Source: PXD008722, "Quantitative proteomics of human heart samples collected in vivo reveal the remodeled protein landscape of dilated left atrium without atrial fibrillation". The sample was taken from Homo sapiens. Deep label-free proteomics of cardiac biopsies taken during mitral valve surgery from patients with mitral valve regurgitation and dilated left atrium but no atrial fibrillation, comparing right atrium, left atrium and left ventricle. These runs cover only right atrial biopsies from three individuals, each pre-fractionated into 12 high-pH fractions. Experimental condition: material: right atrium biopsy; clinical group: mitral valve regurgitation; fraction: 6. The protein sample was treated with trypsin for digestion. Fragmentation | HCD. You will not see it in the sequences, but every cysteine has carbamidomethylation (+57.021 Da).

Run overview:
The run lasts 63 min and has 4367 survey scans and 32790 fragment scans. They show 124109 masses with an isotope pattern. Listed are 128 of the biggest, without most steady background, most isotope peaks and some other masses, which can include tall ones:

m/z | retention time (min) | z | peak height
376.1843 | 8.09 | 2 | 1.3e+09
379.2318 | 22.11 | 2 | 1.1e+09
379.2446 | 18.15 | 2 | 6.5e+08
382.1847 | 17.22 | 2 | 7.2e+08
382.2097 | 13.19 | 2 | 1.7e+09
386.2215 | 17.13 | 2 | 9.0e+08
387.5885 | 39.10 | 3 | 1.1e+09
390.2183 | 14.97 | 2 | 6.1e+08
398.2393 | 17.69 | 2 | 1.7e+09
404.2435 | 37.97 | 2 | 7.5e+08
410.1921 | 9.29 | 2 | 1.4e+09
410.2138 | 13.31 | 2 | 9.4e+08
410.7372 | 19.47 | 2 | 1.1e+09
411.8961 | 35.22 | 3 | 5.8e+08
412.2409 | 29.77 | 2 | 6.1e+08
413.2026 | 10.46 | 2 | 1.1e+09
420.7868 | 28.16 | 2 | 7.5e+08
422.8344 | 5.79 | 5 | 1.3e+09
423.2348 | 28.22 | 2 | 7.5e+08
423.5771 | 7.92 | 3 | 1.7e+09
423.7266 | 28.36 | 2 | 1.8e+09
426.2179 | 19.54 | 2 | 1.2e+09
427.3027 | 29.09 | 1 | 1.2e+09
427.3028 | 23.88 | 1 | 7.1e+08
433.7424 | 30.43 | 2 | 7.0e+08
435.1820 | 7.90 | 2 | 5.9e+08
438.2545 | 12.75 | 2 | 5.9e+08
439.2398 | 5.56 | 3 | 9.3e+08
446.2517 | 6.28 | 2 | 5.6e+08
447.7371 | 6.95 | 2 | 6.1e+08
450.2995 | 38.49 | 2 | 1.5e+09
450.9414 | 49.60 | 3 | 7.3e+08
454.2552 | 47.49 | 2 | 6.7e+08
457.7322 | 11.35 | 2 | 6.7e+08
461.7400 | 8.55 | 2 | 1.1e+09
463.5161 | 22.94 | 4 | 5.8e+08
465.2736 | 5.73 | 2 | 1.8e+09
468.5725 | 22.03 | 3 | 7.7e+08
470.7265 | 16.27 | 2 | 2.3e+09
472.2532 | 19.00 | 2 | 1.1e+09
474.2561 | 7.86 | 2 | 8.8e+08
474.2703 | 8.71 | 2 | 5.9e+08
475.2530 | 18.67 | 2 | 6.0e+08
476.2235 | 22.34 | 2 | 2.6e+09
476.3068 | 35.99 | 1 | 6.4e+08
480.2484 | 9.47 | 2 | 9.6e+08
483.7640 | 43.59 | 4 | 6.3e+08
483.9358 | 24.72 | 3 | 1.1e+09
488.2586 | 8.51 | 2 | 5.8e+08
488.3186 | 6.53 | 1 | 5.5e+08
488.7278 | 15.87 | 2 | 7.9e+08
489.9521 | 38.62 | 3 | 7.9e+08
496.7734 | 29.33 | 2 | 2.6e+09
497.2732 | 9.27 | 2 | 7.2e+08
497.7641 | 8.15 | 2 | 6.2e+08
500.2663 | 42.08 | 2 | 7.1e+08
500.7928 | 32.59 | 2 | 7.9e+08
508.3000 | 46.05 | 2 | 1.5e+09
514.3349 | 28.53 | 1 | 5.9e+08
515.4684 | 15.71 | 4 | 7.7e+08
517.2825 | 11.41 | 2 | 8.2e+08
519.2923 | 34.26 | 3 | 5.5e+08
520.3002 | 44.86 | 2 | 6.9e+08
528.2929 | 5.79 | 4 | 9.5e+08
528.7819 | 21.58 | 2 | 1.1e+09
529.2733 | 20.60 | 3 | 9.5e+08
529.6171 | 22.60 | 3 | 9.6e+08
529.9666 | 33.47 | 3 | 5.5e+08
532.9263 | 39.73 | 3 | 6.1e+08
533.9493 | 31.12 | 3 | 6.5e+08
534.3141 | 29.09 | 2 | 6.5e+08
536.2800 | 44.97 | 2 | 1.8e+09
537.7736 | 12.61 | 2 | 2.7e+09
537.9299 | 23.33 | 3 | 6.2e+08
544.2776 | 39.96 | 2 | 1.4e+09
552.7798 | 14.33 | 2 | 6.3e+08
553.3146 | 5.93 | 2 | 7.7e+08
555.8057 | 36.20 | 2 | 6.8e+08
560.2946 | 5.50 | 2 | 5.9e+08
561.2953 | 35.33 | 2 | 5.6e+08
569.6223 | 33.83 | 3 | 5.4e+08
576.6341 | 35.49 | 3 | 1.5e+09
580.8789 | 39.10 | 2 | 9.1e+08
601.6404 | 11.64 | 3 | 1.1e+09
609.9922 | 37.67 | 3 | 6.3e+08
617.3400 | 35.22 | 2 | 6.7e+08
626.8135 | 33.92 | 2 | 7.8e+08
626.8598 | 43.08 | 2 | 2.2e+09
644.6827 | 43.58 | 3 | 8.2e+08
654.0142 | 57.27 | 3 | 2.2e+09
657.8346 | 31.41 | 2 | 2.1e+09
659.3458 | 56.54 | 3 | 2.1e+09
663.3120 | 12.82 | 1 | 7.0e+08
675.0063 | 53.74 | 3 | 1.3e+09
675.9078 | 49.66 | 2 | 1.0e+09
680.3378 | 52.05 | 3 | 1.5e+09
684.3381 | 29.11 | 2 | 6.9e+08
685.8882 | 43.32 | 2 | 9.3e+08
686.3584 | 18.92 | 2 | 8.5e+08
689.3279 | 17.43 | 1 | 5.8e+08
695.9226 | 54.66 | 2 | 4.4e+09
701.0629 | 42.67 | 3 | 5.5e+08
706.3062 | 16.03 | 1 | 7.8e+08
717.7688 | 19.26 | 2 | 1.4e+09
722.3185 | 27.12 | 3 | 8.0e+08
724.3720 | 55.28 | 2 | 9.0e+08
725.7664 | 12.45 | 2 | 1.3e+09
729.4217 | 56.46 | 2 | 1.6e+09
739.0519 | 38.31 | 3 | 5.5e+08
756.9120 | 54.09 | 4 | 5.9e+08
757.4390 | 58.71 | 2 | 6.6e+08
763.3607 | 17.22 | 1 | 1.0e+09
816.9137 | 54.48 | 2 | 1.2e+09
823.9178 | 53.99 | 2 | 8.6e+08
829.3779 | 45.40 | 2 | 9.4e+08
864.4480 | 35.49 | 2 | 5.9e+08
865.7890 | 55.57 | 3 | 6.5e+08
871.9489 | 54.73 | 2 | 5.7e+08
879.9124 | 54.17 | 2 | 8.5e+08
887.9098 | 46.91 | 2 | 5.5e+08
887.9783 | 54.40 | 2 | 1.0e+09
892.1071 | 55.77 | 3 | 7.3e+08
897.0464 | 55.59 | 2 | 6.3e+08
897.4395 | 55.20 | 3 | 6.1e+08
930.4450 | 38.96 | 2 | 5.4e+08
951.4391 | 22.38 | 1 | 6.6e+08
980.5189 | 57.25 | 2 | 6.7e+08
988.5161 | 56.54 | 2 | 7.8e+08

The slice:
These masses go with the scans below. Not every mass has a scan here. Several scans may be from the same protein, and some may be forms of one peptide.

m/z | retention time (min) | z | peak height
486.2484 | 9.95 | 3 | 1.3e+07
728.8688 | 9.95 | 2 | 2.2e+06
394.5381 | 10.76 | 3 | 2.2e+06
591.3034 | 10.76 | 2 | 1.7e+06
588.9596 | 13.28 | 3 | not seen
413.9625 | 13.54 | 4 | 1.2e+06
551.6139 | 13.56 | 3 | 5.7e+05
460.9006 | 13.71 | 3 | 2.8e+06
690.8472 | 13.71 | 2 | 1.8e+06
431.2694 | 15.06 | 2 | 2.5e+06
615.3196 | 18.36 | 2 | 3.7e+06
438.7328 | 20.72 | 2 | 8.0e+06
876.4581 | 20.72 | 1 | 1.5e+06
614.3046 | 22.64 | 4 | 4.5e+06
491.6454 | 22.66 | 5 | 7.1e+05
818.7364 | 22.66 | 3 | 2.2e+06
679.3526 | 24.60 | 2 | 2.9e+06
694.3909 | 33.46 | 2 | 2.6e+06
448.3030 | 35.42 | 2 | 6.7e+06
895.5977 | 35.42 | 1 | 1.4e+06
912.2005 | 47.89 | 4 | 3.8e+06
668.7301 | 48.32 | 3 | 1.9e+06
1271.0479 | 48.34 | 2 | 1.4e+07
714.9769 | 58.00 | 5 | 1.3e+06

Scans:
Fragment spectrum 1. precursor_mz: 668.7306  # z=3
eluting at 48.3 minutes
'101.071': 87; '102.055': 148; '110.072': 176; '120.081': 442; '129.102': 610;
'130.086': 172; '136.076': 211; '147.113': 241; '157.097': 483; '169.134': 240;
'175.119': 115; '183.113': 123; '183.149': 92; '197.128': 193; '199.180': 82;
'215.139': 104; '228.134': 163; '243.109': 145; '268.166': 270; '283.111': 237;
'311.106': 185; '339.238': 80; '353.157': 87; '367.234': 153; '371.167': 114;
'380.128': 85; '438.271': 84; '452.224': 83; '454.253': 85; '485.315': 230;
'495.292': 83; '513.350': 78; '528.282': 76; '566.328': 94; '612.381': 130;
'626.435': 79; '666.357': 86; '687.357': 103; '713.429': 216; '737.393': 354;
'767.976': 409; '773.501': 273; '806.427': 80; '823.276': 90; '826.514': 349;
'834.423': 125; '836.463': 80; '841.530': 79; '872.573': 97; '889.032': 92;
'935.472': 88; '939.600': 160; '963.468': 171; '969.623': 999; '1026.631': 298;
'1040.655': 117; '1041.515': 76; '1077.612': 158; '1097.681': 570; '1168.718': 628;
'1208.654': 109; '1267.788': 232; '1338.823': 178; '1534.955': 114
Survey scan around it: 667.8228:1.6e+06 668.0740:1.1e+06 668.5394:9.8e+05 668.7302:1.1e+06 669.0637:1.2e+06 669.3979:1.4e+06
Peak annotations: immonium F at 120.08, a2 at 129.10, y1-NH3 at 130.09, y1 at 147.11, b2 at 157.10, internal PV-CO at 169.13, internal PV at 197.13, b3 at 228.13, internal GAGG at 243.11, internal APV at 268.17, y3-H2O at 339.24, internal PVAV at 367.23, internal PVAVA at 438.27, b7-H2O at 452.22, y8++ at 485.32, internal PVAVAG at 495.29, y4 at 513.35, y5 at 626.44, b9 at 666.36, b10 at 737.39, y15++ at 767.98, y6 at 773.50, b11 at 836.46, y7 at 872.57, y19++ at 889.03, y8 at 969.62, y9 at 1040.66, y10 at 1097.68, y11 at 1168.72, y12 at 1267.79, y13 at 1338.82, y15 at 1534.96
Top candidate: VGAGGGAPVAVAGAPVFLRPLK, probability 99%

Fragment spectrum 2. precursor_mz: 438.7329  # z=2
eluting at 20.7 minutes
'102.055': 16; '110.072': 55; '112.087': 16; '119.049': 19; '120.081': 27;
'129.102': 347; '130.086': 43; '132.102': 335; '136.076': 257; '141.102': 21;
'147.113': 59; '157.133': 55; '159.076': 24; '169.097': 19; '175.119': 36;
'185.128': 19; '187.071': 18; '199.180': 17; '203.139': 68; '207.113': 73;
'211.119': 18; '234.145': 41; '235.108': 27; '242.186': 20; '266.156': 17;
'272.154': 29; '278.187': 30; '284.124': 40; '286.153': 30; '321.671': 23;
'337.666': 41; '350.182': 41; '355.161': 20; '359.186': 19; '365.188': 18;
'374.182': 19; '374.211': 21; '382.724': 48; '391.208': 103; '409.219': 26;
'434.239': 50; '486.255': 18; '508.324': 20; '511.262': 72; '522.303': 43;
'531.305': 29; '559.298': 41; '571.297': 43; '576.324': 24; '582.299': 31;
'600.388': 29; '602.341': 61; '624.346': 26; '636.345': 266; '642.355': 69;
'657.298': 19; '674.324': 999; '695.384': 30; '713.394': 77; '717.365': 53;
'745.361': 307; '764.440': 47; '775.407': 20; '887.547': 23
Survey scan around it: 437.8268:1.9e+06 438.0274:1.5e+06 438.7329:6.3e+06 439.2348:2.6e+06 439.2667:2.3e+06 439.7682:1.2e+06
Peak annotations: immonium R-NH3 at 112.09, y1 at 132.10, immonium Y at 136.08, internal PA-CO at 141.10, internal AD-CO at 159.08, internal PA at 169.10, y2-H2O at 185.13, internal AD at 187.07, y2 at 203.14, a2 at 207.11, b2 at 235.11, internal PAD at 284.12, b6++ at 337.67, internal PADA at 355.16, b3-NH3 at 374.18, b3 at 391.21, y5 at 486.26, a5 at 531.31, b5 at 559.30, y6-H2O at 624.35, y6 at 642.36, b6-NH3 at 657.30, b6 at 674.32, y7-H2O at 695.38, y7 at 713.39, a7 at 717.37, b7 at 745.36
Top candidate: YARPADAL, probability 99%

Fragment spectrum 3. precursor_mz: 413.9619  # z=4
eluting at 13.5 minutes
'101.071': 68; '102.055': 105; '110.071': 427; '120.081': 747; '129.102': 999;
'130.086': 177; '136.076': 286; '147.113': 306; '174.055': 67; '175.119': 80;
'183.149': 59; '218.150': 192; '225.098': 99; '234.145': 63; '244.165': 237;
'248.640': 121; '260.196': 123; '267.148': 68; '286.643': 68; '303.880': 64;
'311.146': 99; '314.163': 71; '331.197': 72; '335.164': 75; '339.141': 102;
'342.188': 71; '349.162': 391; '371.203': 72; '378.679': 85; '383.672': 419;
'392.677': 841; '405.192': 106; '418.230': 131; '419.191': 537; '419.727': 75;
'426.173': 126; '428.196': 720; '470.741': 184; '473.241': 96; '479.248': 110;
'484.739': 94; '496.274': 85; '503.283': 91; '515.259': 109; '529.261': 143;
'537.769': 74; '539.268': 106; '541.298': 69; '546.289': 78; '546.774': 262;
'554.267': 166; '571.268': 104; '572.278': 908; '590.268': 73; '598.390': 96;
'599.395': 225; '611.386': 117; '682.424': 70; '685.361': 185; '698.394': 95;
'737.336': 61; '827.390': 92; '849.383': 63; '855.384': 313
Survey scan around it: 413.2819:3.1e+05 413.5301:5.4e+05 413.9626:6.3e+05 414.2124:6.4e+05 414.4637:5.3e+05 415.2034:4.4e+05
Peak annotations: immonium H at 110.07, y1-H2O at 129.10, y1-NH3 at 130.09, y1 at 147.11, internal SH at 225.10, y2 at 234.15, y6++ at 286.64, internal GGSH at 339.14, b3 at 342.19, b5++ at 349.16, y3 at 371.20, b6-H2O++ at 383.67, b6++ at 392.68, b7-H2O++ at 419.19, b7++ at 428.20, b4 at 479.25, b8++ at 484.74, y5 at 515.26, y6-H2O at 554.27, y6 at 572.28, y7 at 685.36, a7 at 827.39, b7 at 855.38
Top candidate: RANHW(diox)SAIIGGSHSK, probability 90%

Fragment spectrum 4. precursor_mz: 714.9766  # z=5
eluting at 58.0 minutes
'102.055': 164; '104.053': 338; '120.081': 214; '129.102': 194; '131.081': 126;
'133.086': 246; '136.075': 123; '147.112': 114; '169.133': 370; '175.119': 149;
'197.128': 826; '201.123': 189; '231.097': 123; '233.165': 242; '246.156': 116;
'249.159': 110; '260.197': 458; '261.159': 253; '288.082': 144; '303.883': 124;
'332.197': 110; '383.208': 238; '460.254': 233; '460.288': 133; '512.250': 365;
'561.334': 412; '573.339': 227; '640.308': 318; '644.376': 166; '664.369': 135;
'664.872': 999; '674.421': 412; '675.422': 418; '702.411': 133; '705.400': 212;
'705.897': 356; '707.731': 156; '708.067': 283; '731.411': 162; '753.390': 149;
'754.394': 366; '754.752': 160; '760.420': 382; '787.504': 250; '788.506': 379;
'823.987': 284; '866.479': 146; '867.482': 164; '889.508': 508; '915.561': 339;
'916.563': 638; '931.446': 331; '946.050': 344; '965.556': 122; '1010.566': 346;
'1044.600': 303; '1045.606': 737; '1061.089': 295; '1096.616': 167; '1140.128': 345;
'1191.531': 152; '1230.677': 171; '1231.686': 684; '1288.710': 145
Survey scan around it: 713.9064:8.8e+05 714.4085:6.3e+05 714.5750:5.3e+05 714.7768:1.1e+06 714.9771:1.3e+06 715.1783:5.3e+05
Peak annotations: immonium E at 102.06, immonium M at 104.05, immonium F at 120.08, y1-H2O at 129.10, y1 at 147.11, a2 at 233.17, y2 at 260.20, b2 at 261.16, internal GDD at 288.08, b3 at 332.20, b4 at 460.25, b5 at 573.34, b6 at 644.38, y18+++ at 707.73, y18+++ 13C at 708.07, y19+++ at 731.41, y20+++ at 760.42, y14++ at 823.99, y7 at 866.48, y7 13C at 867.48, y15++ at 889.51, b9 at 931.45, y16++ at 946.05, y8 at 965.56, y17++ at 1010.57, y18++ at 1061.09, y19++ at 1096.62, y20++ at 1140.13, b11 at 1191.53
Top candidate: LFAQLAGDDMEVSATELMNILNKVVTRHPDLK selected as M+2, probability 99%

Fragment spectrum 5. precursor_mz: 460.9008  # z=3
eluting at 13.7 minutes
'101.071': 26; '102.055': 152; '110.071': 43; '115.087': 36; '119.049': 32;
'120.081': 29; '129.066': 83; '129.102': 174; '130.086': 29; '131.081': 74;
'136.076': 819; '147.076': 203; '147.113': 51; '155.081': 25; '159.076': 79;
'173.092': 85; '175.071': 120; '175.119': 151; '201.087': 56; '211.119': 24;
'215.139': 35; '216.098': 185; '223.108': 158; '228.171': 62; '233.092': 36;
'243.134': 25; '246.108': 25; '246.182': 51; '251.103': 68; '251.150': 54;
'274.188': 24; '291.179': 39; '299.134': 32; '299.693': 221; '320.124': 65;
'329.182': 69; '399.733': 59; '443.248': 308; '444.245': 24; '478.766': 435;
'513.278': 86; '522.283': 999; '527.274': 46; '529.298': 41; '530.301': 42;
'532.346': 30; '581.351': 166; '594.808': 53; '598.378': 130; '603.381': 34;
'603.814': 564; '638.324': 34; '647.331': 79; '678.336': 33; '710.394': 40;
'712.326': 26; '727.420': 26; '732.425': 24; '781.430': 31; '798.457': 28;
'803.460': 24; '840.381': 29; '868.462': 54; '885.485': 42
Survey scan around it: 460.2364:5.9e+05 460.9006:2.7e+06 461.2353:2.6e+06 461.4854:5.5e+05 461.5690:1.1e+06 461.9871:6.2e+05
Peak annotations: immonium E at 102.06, internal SA-CO at 131.08, immonium Y at 136.08, a2 at 147.08, internal SA at 159.08, internal AE-CO at 173.09, b2 at 175.07, y1 at 175.12, internal AE at 201.09, internal SY-CO at 223.11, internal SY-H2O at 233.09, internal SAS at 246.11, internal SY at 251.10, y2 at 274.19, y5-NH3++ at 291.18, y5++ at 299.69, b3-H2O at 320.12, y7++ at 399.73, y8++ at 443.25, y9++ at 478.77, y10-H2O++ at 513.28, y10++ at 522.28, y5-NH3 at 581.35, y11-H2O++ at 594.81, y5 at 598.38, y11++ at 603.81, y12-H2O++ at 638.32, y12++ at 647.33, y6-NH3 at 710.39, y6 at 727.42, y7-NH3 at 781.43, y7 at 798.46, y8-NH3 at 868.46, y8 at 885.49
Top candidate: SSYSASAEPARVR, probability 99%

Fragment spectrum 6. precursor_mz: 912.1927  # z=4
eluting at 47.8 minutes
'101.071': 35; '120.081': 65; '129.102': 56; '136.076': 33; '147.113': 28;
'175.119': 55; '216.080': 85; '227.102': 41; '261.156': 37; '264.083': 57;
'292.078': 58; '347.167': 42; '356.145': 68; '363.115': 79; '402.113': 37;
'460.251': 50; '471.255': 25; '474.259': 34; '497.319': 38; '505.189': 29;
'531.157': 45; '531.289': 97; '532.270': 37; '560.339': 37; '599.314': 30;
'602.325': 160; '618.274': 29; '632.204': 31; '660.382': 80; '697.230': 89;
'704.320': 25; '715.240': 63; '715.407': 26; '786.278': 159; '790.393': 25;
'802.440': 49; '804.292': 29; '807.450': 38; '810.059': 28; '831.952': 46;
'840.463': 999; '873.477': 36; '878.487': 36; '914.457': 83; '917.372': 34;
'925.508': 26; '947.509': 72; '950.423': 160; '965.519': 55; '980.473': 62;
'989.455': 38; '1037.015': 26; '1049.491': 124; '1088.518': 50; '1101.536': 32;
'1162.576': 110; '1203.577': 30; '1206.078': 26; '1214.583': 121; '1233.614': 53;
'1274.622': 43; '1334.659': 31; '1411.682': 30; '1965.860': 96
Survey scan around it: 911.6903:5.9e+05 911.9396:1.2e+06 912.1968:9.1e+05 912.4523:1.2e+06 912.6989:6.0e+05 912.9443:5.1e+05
Peak annotations: immonium Q at 101.07, y1-H2O at 129.10, immonium Y at 136.08, y1 at 147.11, y2 at 261.16, a2 at 264.08, b2 at 292.08, internal PEE at 356.15, b3 at 363.12, b5 at 505.19, y5 at 532.27, b6 at 618.27, y7 at 704.32, y23+++ at 810.06, y9 at 914.46, y19++ at 980.47, b10 at 989.46, y20++ at 1037.02, b11 at 1088.52, y21++ at 1101.54, y12 at 1203.58, y23-NH3++ at 1206.08, y23++ at 1214.58, y13 at 1274.62, y14 at 1411.68
Top candidate: CMAAALKDAGVQPEEISYINAHATSTPLGDAAENK selected as M+2, probability 99%

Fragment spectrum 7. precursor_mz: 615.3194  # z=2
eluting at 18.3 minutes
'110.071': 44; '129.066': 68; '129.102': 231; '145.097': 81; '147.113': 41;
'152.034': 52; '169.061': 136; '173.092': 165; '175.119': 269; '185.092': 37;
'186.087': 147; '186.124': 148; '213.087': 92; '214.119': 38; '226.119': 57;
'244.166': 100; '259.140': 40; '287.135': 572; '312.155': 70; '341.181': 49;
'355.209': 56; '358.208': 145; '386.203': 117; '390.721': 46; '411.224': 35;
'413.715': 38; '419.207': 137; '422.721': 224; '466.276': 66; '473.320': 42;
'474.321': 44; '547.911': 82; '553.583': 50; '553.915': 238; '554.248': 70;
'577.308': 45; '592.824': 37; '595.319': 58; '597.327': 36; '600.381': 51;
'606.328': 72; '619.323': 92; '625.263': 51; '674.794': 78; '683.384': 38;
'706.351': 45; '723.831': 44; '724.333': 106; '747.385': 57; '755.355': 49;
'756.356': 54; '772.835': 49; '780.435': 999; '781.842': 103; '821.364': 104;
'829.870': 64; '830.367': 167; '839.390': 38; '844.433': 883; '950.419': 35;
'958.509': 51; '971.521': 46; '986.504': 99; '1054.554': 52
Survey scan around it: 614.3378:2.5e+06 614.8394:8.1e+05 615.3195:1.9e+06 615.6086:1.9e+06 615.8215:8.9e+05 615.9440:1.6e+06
Peak annotations: a2 at 145.10, b2 at 173.09, y1 at 175.12, a3 at 259.14, b3 at 287.14, y3-CH4SO at 355.21, a4 at 358.21, b4 at 386.20, y7-CH4SO++ at 390.72, y7-H2O++ at 413.72, y3 at 419.21, y7++ at 422.72, y5 at 619.32, y6-CH4SO at 683.38, y6 at 747.39, y7-CH4SO at 780.44, y7 at 844.43
Top candidate: TANVPQTVPM(ox)R, probability 99%

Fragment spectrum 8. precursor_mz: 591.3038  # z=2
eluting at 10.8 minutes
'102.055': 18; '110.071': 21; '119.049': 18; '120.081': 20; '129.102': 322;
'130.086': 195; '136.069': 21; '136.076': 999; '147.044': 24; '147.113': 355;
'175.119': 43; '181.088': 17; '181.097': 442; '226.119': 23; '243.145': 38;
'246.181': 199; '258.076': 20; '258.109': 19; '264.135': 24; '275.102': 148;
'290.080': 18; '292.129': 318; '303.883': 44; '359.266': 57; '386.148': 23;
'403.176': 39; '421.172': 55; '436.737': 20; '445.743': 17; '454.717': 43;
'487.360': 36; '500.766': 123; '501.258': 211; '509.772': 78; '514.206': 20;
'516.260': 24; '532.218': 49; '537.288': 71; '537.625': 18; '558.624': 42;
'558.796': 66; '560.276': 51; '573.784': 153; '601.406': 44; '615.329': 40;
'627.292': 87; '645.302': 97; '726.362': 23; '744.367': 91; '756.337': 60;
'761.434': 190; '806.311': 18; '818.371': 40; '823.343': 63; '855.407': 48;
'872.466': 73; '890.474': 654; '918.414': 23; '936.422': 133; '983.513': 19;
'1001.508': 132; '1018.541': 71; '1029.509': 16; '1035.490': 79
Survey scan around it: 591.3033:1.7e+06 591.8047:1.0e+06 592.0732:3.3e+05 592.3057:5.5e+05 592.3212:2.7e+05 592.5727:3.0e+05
Peak annotations: immonium E at 102.06, y1-H2O at 129.10, y1-NH3 at 130.09, immonium Y at 136.08, y1 at 147.11, internal NK at 243.15, y2 at 246.18, internal QE at 258.11, a2 at 264.14, b2-NH3 at 275.10, internal EC at 290.08, b2 at 292.13, y3 at 359.27, internal CNK at 403.18, b3 at 421.17, y7-H2O++ at 436.74, y7++ at 445.74, y4 at 487.36, y8-H2O++ at 500.77, y8-NH3++ at 501.26, y8++ at 509.77, internal CNKI at 516.26, internal ECNK at 532.22, y5 at 601.41, y6 at 761.43, b6-NH3 at 806.31, b6 at 823.34, y7-H2O at 872.47, y7 at 890.47, b7-H2O at 918.41, b7 at 936.42, y8-NH3 at 1001.51, y8 at 1018.54, b8 at 1035.49
Top candidate: YQECNKIVK, probability 99%

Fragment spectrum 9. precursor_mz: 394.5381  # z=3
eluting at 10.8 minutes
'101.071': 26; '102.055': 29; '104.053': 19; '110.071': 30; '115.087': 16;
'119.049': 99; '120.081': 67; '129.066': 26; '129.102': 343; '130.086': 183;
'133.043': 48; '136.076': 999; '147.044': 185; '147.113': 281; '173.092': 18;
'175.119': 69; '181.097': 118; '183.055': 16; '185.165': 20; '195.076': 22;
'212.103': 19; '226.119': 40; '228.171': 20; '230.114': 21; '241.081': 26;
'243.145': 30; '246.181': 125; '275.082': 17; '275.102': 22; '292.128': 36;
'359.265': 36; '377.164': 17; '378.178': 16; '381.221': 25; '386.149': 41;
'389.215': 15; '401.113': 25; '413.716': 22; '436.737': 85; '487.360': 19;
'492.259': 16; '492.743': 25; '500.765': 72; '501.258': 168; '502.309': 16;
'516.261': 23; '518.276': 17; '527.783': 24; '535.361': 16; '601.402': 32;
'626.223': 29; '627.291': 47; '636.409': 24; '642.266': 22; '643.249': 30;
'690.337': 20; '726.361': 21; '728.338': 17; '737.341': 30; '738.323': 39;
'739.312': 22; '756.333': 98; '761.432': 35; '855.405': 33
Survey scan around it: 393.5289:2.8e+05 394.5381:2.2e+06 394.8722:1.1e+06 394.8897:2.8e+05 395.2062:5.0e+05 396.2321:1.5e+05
The same neutral mass as scan 8, at another charge and at about the same time. Recurring here: scan 8's b2, y1, y2, y3, y4, y5 and y6.
Peak annotations: immonium Q at 101.07, immonium E at 102.06, y1-H2O at 129.10, y1-NH3 at 130.09, immonium C(cam) at 133.04, immonium Y at 136.08, y1 at 147.11, y2-H2O at 228.17, internal NK at 243.15, y2 at 246.18, internal CN at 275.08, b2-NH3 at 275.10, b2 at 292.13, y3 at 359.27, y6++ at 381.22, y7-H2O++ at 436.74, y4 at 487.36, y8-H2O++ at 500.77, y8-NH3++ at 501.26, internal CNKI at 516.26, y5 at 601.40, y6 at 761.43
Top candidate: YQECNKIVK, probability 99%

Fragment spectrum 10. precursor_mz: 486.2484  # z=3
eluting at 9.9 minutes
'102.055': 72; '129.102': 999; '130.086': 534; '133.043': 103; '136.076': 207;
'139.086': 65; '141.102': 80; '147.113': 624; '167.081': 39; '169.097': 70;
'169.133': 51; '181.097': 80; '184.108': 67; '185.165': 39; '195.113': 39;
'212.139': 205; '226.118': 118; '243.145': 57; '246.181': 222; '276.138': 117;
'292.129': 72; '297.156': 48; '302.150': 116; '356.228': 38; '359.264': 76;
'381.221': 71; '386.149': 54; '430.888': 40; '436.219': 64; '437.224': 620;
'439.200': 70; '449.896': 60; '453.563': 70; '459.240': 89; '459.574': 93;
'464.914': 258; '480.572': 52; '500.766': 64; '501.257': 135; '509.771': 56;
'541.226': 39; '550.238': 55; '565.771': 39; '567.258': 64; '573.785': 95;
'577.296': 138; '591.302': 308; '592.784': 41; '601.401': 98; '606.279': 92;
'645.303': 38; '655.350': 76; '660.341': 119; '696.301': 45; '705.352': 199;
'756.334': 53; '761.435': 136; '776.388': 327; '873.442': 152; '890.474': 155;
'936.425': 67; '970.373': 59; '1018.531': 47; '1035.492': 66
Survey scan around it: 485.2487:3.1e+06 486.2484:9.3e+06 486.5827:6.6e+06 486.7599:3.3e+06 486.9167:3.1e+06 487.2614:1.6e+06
Relative to scan 8, the neutral mass is about 275.13 Da heavier. The peaks in common include that scan's y1, y2, y3, y5, y6, y7, y8 and y8++. Shifted by that mass: that scan's b2 to 567.26 (b4 here), b3 to 696.30 (b5 here).
Peak annotations: immonium E at 102.06, y1-H2O at 129.10, y1-NH3 at 130.09, immonium C(cam) at 133.04, immonium Y at 136.08, y1 at 147.11, b2-CH4SO at 212.14, internal NK at 243.15, y2 at 246.18, b2 at 276.14, internal YQ at 292.13, internal NKI at 356.23, y3 at 359.26, y6++ at 381.22, y7-NH3++ at 437.22, b3 at 439.20, precursor-CH4SO+++ at 464.91, precursor-NH3+++ at 480.57, y8-H2O++ at 500.77, y8-NH3++ at 501.26, y8++ at 509.77, b8-NH3++ at 541.23, b4-NH3 at 550.24, b4 at 567.26, y9++ at 591.30, y5 at 601.40, b9++ at 606.28, y10++ at 655.35, b5 at 696.30, y6 at 761.44, y7-NH3 at 873.44, y7 at 890.47, b7 at 970.37, y8 at 1018.53
Top candidate: M(ox)KYQECNKIVK, probability 99%

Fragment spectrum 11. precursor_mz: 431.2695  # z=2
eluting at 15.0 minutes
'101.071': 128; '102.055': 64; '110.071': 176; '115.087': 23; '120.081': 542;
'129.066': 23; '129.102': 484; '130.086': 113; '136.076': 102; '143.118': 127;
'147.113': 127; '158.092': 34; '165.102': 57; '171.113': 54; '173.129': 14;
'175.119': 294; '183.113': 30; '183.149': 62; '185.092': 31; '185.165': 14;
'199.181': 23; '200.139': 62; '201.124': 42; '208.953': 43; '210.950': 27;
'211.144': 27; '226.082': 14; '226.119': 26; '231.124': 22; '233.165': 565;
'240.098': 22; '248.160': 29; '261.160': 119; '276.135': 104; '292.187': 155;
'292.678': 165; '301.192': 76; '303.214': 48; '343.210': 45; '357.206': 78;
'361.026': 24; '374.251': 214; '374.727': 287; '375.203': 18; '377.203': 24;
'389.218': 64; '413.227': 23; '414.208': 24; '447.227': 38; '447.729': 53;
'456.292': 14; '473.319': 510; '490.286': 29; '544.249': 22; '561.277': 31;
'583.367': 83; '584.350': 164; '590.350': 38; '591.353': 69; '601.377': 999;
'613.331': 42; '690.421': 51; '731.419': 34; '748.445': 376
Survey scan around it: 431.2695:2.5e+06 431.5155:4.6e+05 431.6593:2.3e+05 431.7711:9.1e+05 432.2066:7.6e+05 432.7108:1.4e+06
Peak annotations: immonium Q at 101.07, immonium F at 120.08, internal VA-CO at 143.12, y1-NH3 at 158.09, internal VA at 171.11, y1 at 175.12, internal AK at 200.14, a2 at 233.17, b2 at 261.16, internal FQ at 276.14, y5-NH3++ at 292.68, y5++ at 301.19, y2 at 303.21, y3 at 374.25, y6++ at 374.73, internal FQV at 375.20, b3 at 389.22, y4-NH3 at 456.29, y4 at 473.32, y5-NH3 at 584.35, y5 at 601.38, y6-NH3 at 731.42, y6 at 748.45
Top candidate: LFQVAKR, probability 99%

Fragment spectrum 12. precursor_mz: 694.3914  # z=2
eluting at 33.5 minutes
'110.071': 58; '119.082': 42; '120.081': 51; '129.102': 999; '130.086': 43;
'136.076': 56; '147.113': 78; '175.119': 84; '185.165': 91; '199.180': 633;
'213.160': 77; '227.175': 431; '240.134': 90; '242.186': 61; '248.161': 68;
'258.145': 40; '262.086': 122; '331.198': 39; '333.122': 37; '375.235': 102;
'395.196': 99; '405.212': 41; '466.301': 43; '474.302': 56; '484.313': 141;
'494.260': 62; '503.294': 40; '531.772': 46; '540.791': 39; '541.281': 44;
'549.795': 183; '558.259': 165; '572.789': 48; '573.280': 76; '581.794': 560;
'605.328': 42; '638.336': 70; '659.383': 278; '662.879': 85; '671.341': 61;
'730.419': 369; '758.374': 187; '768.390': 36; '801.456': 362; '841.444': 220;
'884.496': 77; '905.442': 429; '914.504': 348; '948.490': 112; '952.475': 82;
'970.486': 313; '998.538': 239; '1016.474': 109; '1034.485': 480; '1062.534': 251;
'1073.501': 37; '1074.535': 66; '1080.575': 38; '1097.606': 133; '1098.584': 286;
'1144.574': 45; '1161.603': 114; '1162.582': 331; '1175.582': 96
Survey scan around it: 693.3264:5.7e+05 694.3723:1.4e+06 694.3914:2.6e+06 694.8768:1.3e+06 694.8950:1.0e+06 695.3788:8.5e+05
Peak annotations: y1 at 175.12, a2 at 199.18, b2 at 227.18, internal NM(ox)A at 333.12, y3 at 375.24, y4 at 474.30, y10++ at 531.77, y11-NH3++ at 572.79, y6 at 659.38, y7 at 730.42, y8 at 801.46, y9-CH4SO at 884.50, y9 at 948.49, y10-CH4SO at 998.54, y10 at 1062.53, y11-CH4SO at 1097.61, y11-NH3 at 1144.57, y11 at 1161.60
Top candidate: ILVNM(ox)AAGQVSIR, probability 99%
Probably mixed in: LIKEFSIYM(ox)TK (2+), giving y1 at 147.11, y2 at 248.16, y3 at 395.20, b4 at 484.31, y4 at 558.26, y5 at 671.34, y6 at 758.37, y7 at 905.44, y8 at 1034.49, y9 at 1162.58

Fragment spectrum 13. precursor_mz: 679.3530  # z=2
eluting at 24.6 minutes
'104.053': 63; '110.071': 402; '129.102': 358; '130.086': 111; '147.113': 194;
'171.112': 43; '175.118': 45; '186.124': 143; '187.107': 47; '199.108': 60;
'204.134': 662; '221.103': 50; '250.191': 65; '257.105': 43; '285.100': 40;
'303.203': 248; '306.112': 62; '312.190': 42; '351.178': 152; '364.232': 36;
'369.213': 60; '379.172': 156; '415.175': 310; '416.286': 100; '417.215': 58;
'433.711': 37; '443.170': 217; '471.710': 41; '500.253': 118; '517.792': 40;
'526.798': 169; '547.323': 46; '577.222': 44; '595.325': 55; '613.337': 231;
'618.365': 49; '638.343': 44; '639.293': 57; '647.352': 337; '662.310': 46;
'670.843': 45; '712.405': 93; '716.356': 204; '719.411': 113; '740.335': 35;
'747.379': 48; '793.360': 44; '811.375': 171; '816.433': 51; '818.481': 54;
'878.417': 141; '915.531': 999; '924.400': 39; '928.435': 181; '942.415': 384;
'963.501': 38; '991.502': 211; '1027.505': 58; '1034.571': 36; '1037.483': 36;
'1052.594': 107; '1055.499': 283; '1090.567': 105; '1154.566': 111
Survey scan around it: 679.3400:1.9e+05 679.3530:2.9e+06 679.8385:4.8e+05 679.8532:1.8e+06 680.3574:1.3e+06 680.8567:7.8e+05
Peak annotations: immonium M at 104.05, immonium H at 110.07, y1-H2O at 129.10, y1-NH3 at 130.09, y1 at 147.11, y2-H2O at 186.12, y2-NH3 at 187.11, y2 at 204.13, internal M(ox)H-CO at 257.11, internal M(ox)H at 285.10, y3 at 303.20, b3 at 306.11, internal PVTA at 369.21, b4-CH4SO at 379.17, a4 at 415.18, y4 at 416.29, internal TAML at 417.22, b4 at 443.17, b9++ at 471.71, internal PVTAM at 500.25, y10-H2O++ at 517.79, y10++ at 526.80, y5 at 547.32, internal PVTAML at 613.34, y6 at 618.37, b6 at 639.29, precursor-CH4SO++ at 647.35, precursor-NH3++ at 670.84, y7 at 719.41, b7 at 740.34, b8-CH4SO at 747.38, b8-H2O at 793.36, b8 at 811.38, y8 at 818.48, b9-CH4SO at 878.42, y9 at 915.53, b9-H2O at 924.40, b9 at 942.42, b10-CH4SO at 991.50, a10 at 1027.51, y10-H2O at 1034.57, b10-H2O at 1037.48, y10 at 1052.59, b10 at 1055.50, b11-CH4SO at 1090.57, b11 at 1154.57
Top candidate: ASM(ox)HPVTAMLVGK, probability 99%

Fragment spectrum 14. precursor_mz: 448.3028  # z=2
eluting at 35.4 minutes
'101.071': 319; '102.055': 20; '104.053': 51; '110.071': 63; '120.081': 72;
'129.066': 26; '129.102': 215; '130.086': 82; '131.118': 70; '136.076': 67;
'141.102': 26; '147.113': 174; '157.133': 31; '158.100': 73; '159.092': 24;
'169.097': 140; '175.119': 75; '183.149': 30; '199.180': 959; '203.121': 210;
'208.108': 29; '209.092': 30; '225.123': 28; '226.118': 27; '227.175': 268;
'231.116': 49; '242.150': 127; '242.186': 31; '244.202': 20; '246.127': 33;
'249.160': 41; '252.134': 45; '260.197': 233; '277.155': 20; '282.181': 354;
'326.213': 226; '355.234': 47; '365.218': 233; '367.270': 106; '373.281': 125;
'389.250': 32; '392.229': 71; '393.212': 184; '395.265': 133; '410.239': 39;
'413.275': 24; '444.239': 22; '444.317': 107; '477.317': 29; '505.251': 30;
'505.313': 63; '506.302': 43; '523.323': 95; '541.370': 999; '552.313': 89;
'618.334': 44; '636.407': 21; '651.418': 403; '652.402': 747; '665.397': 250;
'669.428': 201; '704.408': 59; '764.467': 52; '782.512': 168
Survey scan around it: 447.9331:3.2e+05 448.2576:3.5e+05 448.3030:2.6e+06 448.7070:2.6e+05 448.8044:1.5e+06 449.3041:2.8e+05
Peak annotations: immonium Q at 101.07, y1-H2O at 129.10, y1-NH3 at 130.09, internal PA-CO at 141.10, y1 at 147.11, internal PA at 169.10, a2 at 199.18, internal QP at 226.12, b2 at 227.18, internal LQ at 242.15, y2-H2O at 242.19, y2 at 260.20, internal PAL at 282.18, b3 at 355.23, y3 at 373.28, internal PALL at 395.27, internal LQPA at 410.24, y4 at 444.32, b5-H2O at 505.31, b5-NH3 at 506.30, b5 at 523.32, y5 at 541.37, b6 at 636.41, y6-NH3 at 652.40, y6 at 669.43, y7 at 782.51
Top candidate: LLQPALLK, probability 98%

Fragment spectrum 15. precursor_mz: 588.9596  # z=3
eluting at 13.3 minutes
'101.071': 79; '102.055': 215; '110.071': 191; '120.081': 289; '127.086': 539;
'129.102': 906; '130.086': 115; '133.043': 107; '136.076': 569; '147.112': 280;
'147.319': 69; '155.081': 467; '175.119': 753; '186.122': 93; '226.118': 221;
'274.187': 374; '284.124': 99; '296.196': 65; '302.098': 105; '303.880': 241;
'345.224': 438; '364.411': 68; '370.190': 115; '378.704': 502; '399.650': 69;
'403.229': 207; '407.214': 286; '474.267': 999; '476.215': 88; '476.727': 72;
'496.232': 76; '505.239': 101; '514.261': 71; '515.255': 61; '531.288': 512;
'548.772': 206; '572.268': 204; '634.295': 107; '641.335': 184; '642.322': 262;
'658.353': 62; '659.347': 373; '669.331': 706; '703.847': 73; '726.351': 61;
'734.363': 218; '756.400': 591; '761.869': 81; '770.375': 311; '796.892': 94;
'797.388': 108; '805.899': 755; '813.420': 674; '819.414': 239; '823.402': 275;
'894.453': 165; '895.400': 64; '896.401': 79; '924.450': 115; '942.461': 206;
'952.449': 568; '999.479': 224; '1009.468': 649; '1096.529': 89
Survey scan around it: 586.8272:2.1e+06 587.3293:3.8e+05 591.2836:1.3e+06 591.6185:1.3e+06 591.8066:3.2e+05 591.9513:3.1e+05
Peak annotations: immonium Q at 101.07, immonium E at 102.06, a2 at 127.09, b2 at 155.08, y1 at 175.12, b3 at 226.12, y2 at 274.19, internal EPG at 284.12, y6-NH3++ at 370.19, y6++ at 378.70, y3 at 403.23, y7++ at 407.21, b10++ at 476.73, b11-H2O++ at 496.23, b11++ at 505.24, y4-NH3 at 514.26, y4 at 531.29, y10++ at 548.77, y5-H2O at 641.34, y5-NH3 at 642.32, y5 at 659.35, b7 at 669.33, y6 at 756.40, y14-NH3++ at 761.87, y14++ at 770.38, y15-H2O++ at 796.89, y15-NH3++ at 797.39, y15++ at 805.90, y7 at 813.42, b9 at 823.40, y8-H2O at 924.45, y8 at 942.46, b10 at 952.45, y9 at 999.48, b11 at 1009.47, y10 at 1096.53
Top candidate: GPAGRTEPGEGPQQEVR, probability 99%

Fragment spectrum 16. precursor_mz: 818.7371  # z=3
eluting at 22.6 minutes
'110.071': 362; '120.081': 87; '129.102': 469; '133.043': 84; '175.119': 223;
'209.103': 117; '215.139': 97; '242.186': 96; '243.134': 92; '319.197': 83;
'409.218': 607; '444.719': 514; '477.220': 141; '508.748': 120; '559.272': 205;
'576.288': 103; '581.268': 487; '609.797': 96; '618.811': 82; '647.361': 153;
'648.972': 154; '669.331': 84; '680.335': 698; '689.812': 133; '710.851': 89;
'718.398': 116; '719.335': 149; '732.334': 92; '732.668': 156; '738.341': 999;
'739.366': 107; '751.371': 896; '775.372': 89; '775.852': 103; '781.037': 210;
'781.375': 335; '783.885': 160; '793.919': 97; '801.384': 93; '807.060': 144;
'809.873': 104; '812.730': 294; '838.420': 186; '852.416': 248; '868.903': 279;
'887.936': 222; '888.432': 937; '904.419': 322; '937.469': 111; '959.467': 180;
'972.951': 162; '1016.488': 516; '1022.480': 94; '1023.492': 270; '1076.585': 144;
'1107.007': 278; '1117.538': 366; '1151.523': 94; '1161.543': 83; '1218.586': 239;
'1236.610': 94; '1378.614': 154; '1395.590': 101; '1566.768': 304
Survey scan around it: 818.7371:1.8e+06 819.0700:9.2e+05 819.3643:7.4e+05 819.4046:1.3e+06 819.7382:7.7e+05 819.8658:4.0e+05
Peak annotations: immonium H at 110.07, immonium F at 120.08, immonium C(cam) at 133.04, y1 at 175.12, internal HA at 209.10, b2 at 242.19, y3 at 409.22, y8++ at 444.72, y10++ at 508.75, y11++ at 559.27, y5 at 581.27, y12++ at 609.80, b12++ at 618.81, b6 at 647.36, b13++ at 669.33, y6 at 680.34, y13++ at 689.81, b14-H2O++ at 710.85, b7 at 718.40, y21+++ at 719.34, y22+++ at 738.34, b15-H2O++ at 739.37, y7 at 751.37, b16-NH3++ at 775.37, y15++ at 775.85, y23+++ at 781.04, y23+++ 13C at 781.38, b16++ at 783.89, precursor-H2O+++ at 812.73, b17++ at 852.42, y17++ at 868.90, b18++ at 887.94, y8 at 888.43, y18++ at 904.42, b19++ at 937.47, y9 at 959.47, y19++ at 972.95, y10 at 1016.49, b21++ at 1023.49, b11 at 1076.59, y22++ at 1107.01, y11 at 1117.54, y12 at 1218.59, b12 at 1236.61, y13 at 1378.61, b16 at 1566.77
Top candidate: LKGPNHAVSTACTTGAHAVGDSFR, probability 98%
Probably mixed in: LEDEEEM(ox)NAELTAK (2+), giving b2 at 243.13, y3 at 319.20, y9 at 1022.48, y10 at 1151.52, y12 at 1395.59

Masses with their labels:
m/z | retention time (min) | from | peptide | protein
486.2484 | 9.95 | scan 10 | M(ox)KYQECNKIVK | PPP5C
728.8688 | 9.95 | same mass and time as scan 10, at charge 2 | M(ox)KYQECNKIVK | PPP5C
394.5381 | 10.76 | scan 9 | YQECNKIVK | PPP5C
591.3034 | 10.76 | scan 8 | YQECNKIVK | PPP5C
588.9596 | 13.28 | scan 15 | GPAGRTEPGEGPQQEVR | SPEG
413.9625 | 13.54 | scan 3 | RANHW(diox)SAIIGGSHSK | SPON1
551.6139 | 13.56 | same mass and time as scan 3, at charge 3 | RANHW(diox)SAIIGGSHSK | SPON1
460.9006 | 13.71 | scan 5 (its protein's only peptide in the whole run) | SSYSASAEPARVR | MECR (rests on one peptide)
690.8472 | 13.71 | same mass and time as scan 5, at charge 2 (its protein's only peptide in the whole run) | SSYSASAEPARVR | MECR (rests on one peptide)
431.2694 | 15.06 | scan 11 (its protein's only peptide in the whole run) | LFQVAKR | CHCHD6 (rests on one peptide)
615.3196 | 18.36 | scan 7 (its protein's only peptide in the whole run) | TANVPQTVPM(ox)R | YAP1 (rests on one peptide)
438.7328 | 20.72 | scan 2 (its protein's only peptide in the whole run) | YARPADAL | PPP1R3G (rests on one peptide)
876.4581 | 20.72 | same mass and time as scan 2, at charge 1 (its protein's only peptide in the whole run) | YARPADAL | PPP1R3G (rests on one peptide)
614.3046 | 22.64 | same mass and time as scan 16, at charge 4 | LKGPNHAVSTACTTGAHAVGDSFR | OXSM
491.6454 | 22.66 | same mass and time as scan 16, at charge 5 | LKGPNHAVSTACTTGAHAVGDSFR | OXSM
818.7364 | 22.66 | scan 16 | LKGPNHAVSTACTTGAHAVGDSFR | OXSM
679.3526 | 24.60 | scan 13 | ASM(ox)HPVTAMLVGK | LTA4H
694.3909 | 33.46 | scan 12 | ILVNM(ox)AAGQVSIR | OXSM
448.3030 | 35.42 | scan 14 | LLQPALLK | SPEG (or a close relative)
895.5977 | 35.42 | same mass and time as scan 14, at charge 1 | LLQPALLK | SPEG (or a close relative)
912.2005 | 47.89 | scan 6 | CMAAALKDAGVQPEEISYINAHATSTPLGDAAENK selected as M+2 | OXSM
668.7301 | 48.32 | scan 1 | VGAGGGAPVAVAGAPVFLRPLK | SPEG
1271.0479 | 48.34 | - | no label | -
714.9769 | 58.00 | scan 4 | LFAQLAGDDMEVSATELMNILNKVVTRHPDLK selected as M+2 | CAPNS1

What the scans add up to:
- Scans 1, 14 and 15: 3 peptides of Striated muscle preferentially expressed protein kinase (SPEG, Q15772). These scans cover residues 29-50, 575-591 and 1007-1014 of its 3267 residues. 1 of the peptides could also come from a close relative.
- Scans 6, 12 and 16: 3 peptides of 3-oxoacyl-[acyl-carrier-protein] synthase, mitochondrial (OXSM, Q9NWU1). These scans cover residues 183-195, 198-221 and 327-361 of its 459 residues.
- Scans 8, 9 and 10: 2 peptides of Serine/threonine-protein phosphatase 5 (PPP5C, P53041). These scans cover residues 134-144 of its 499 residues.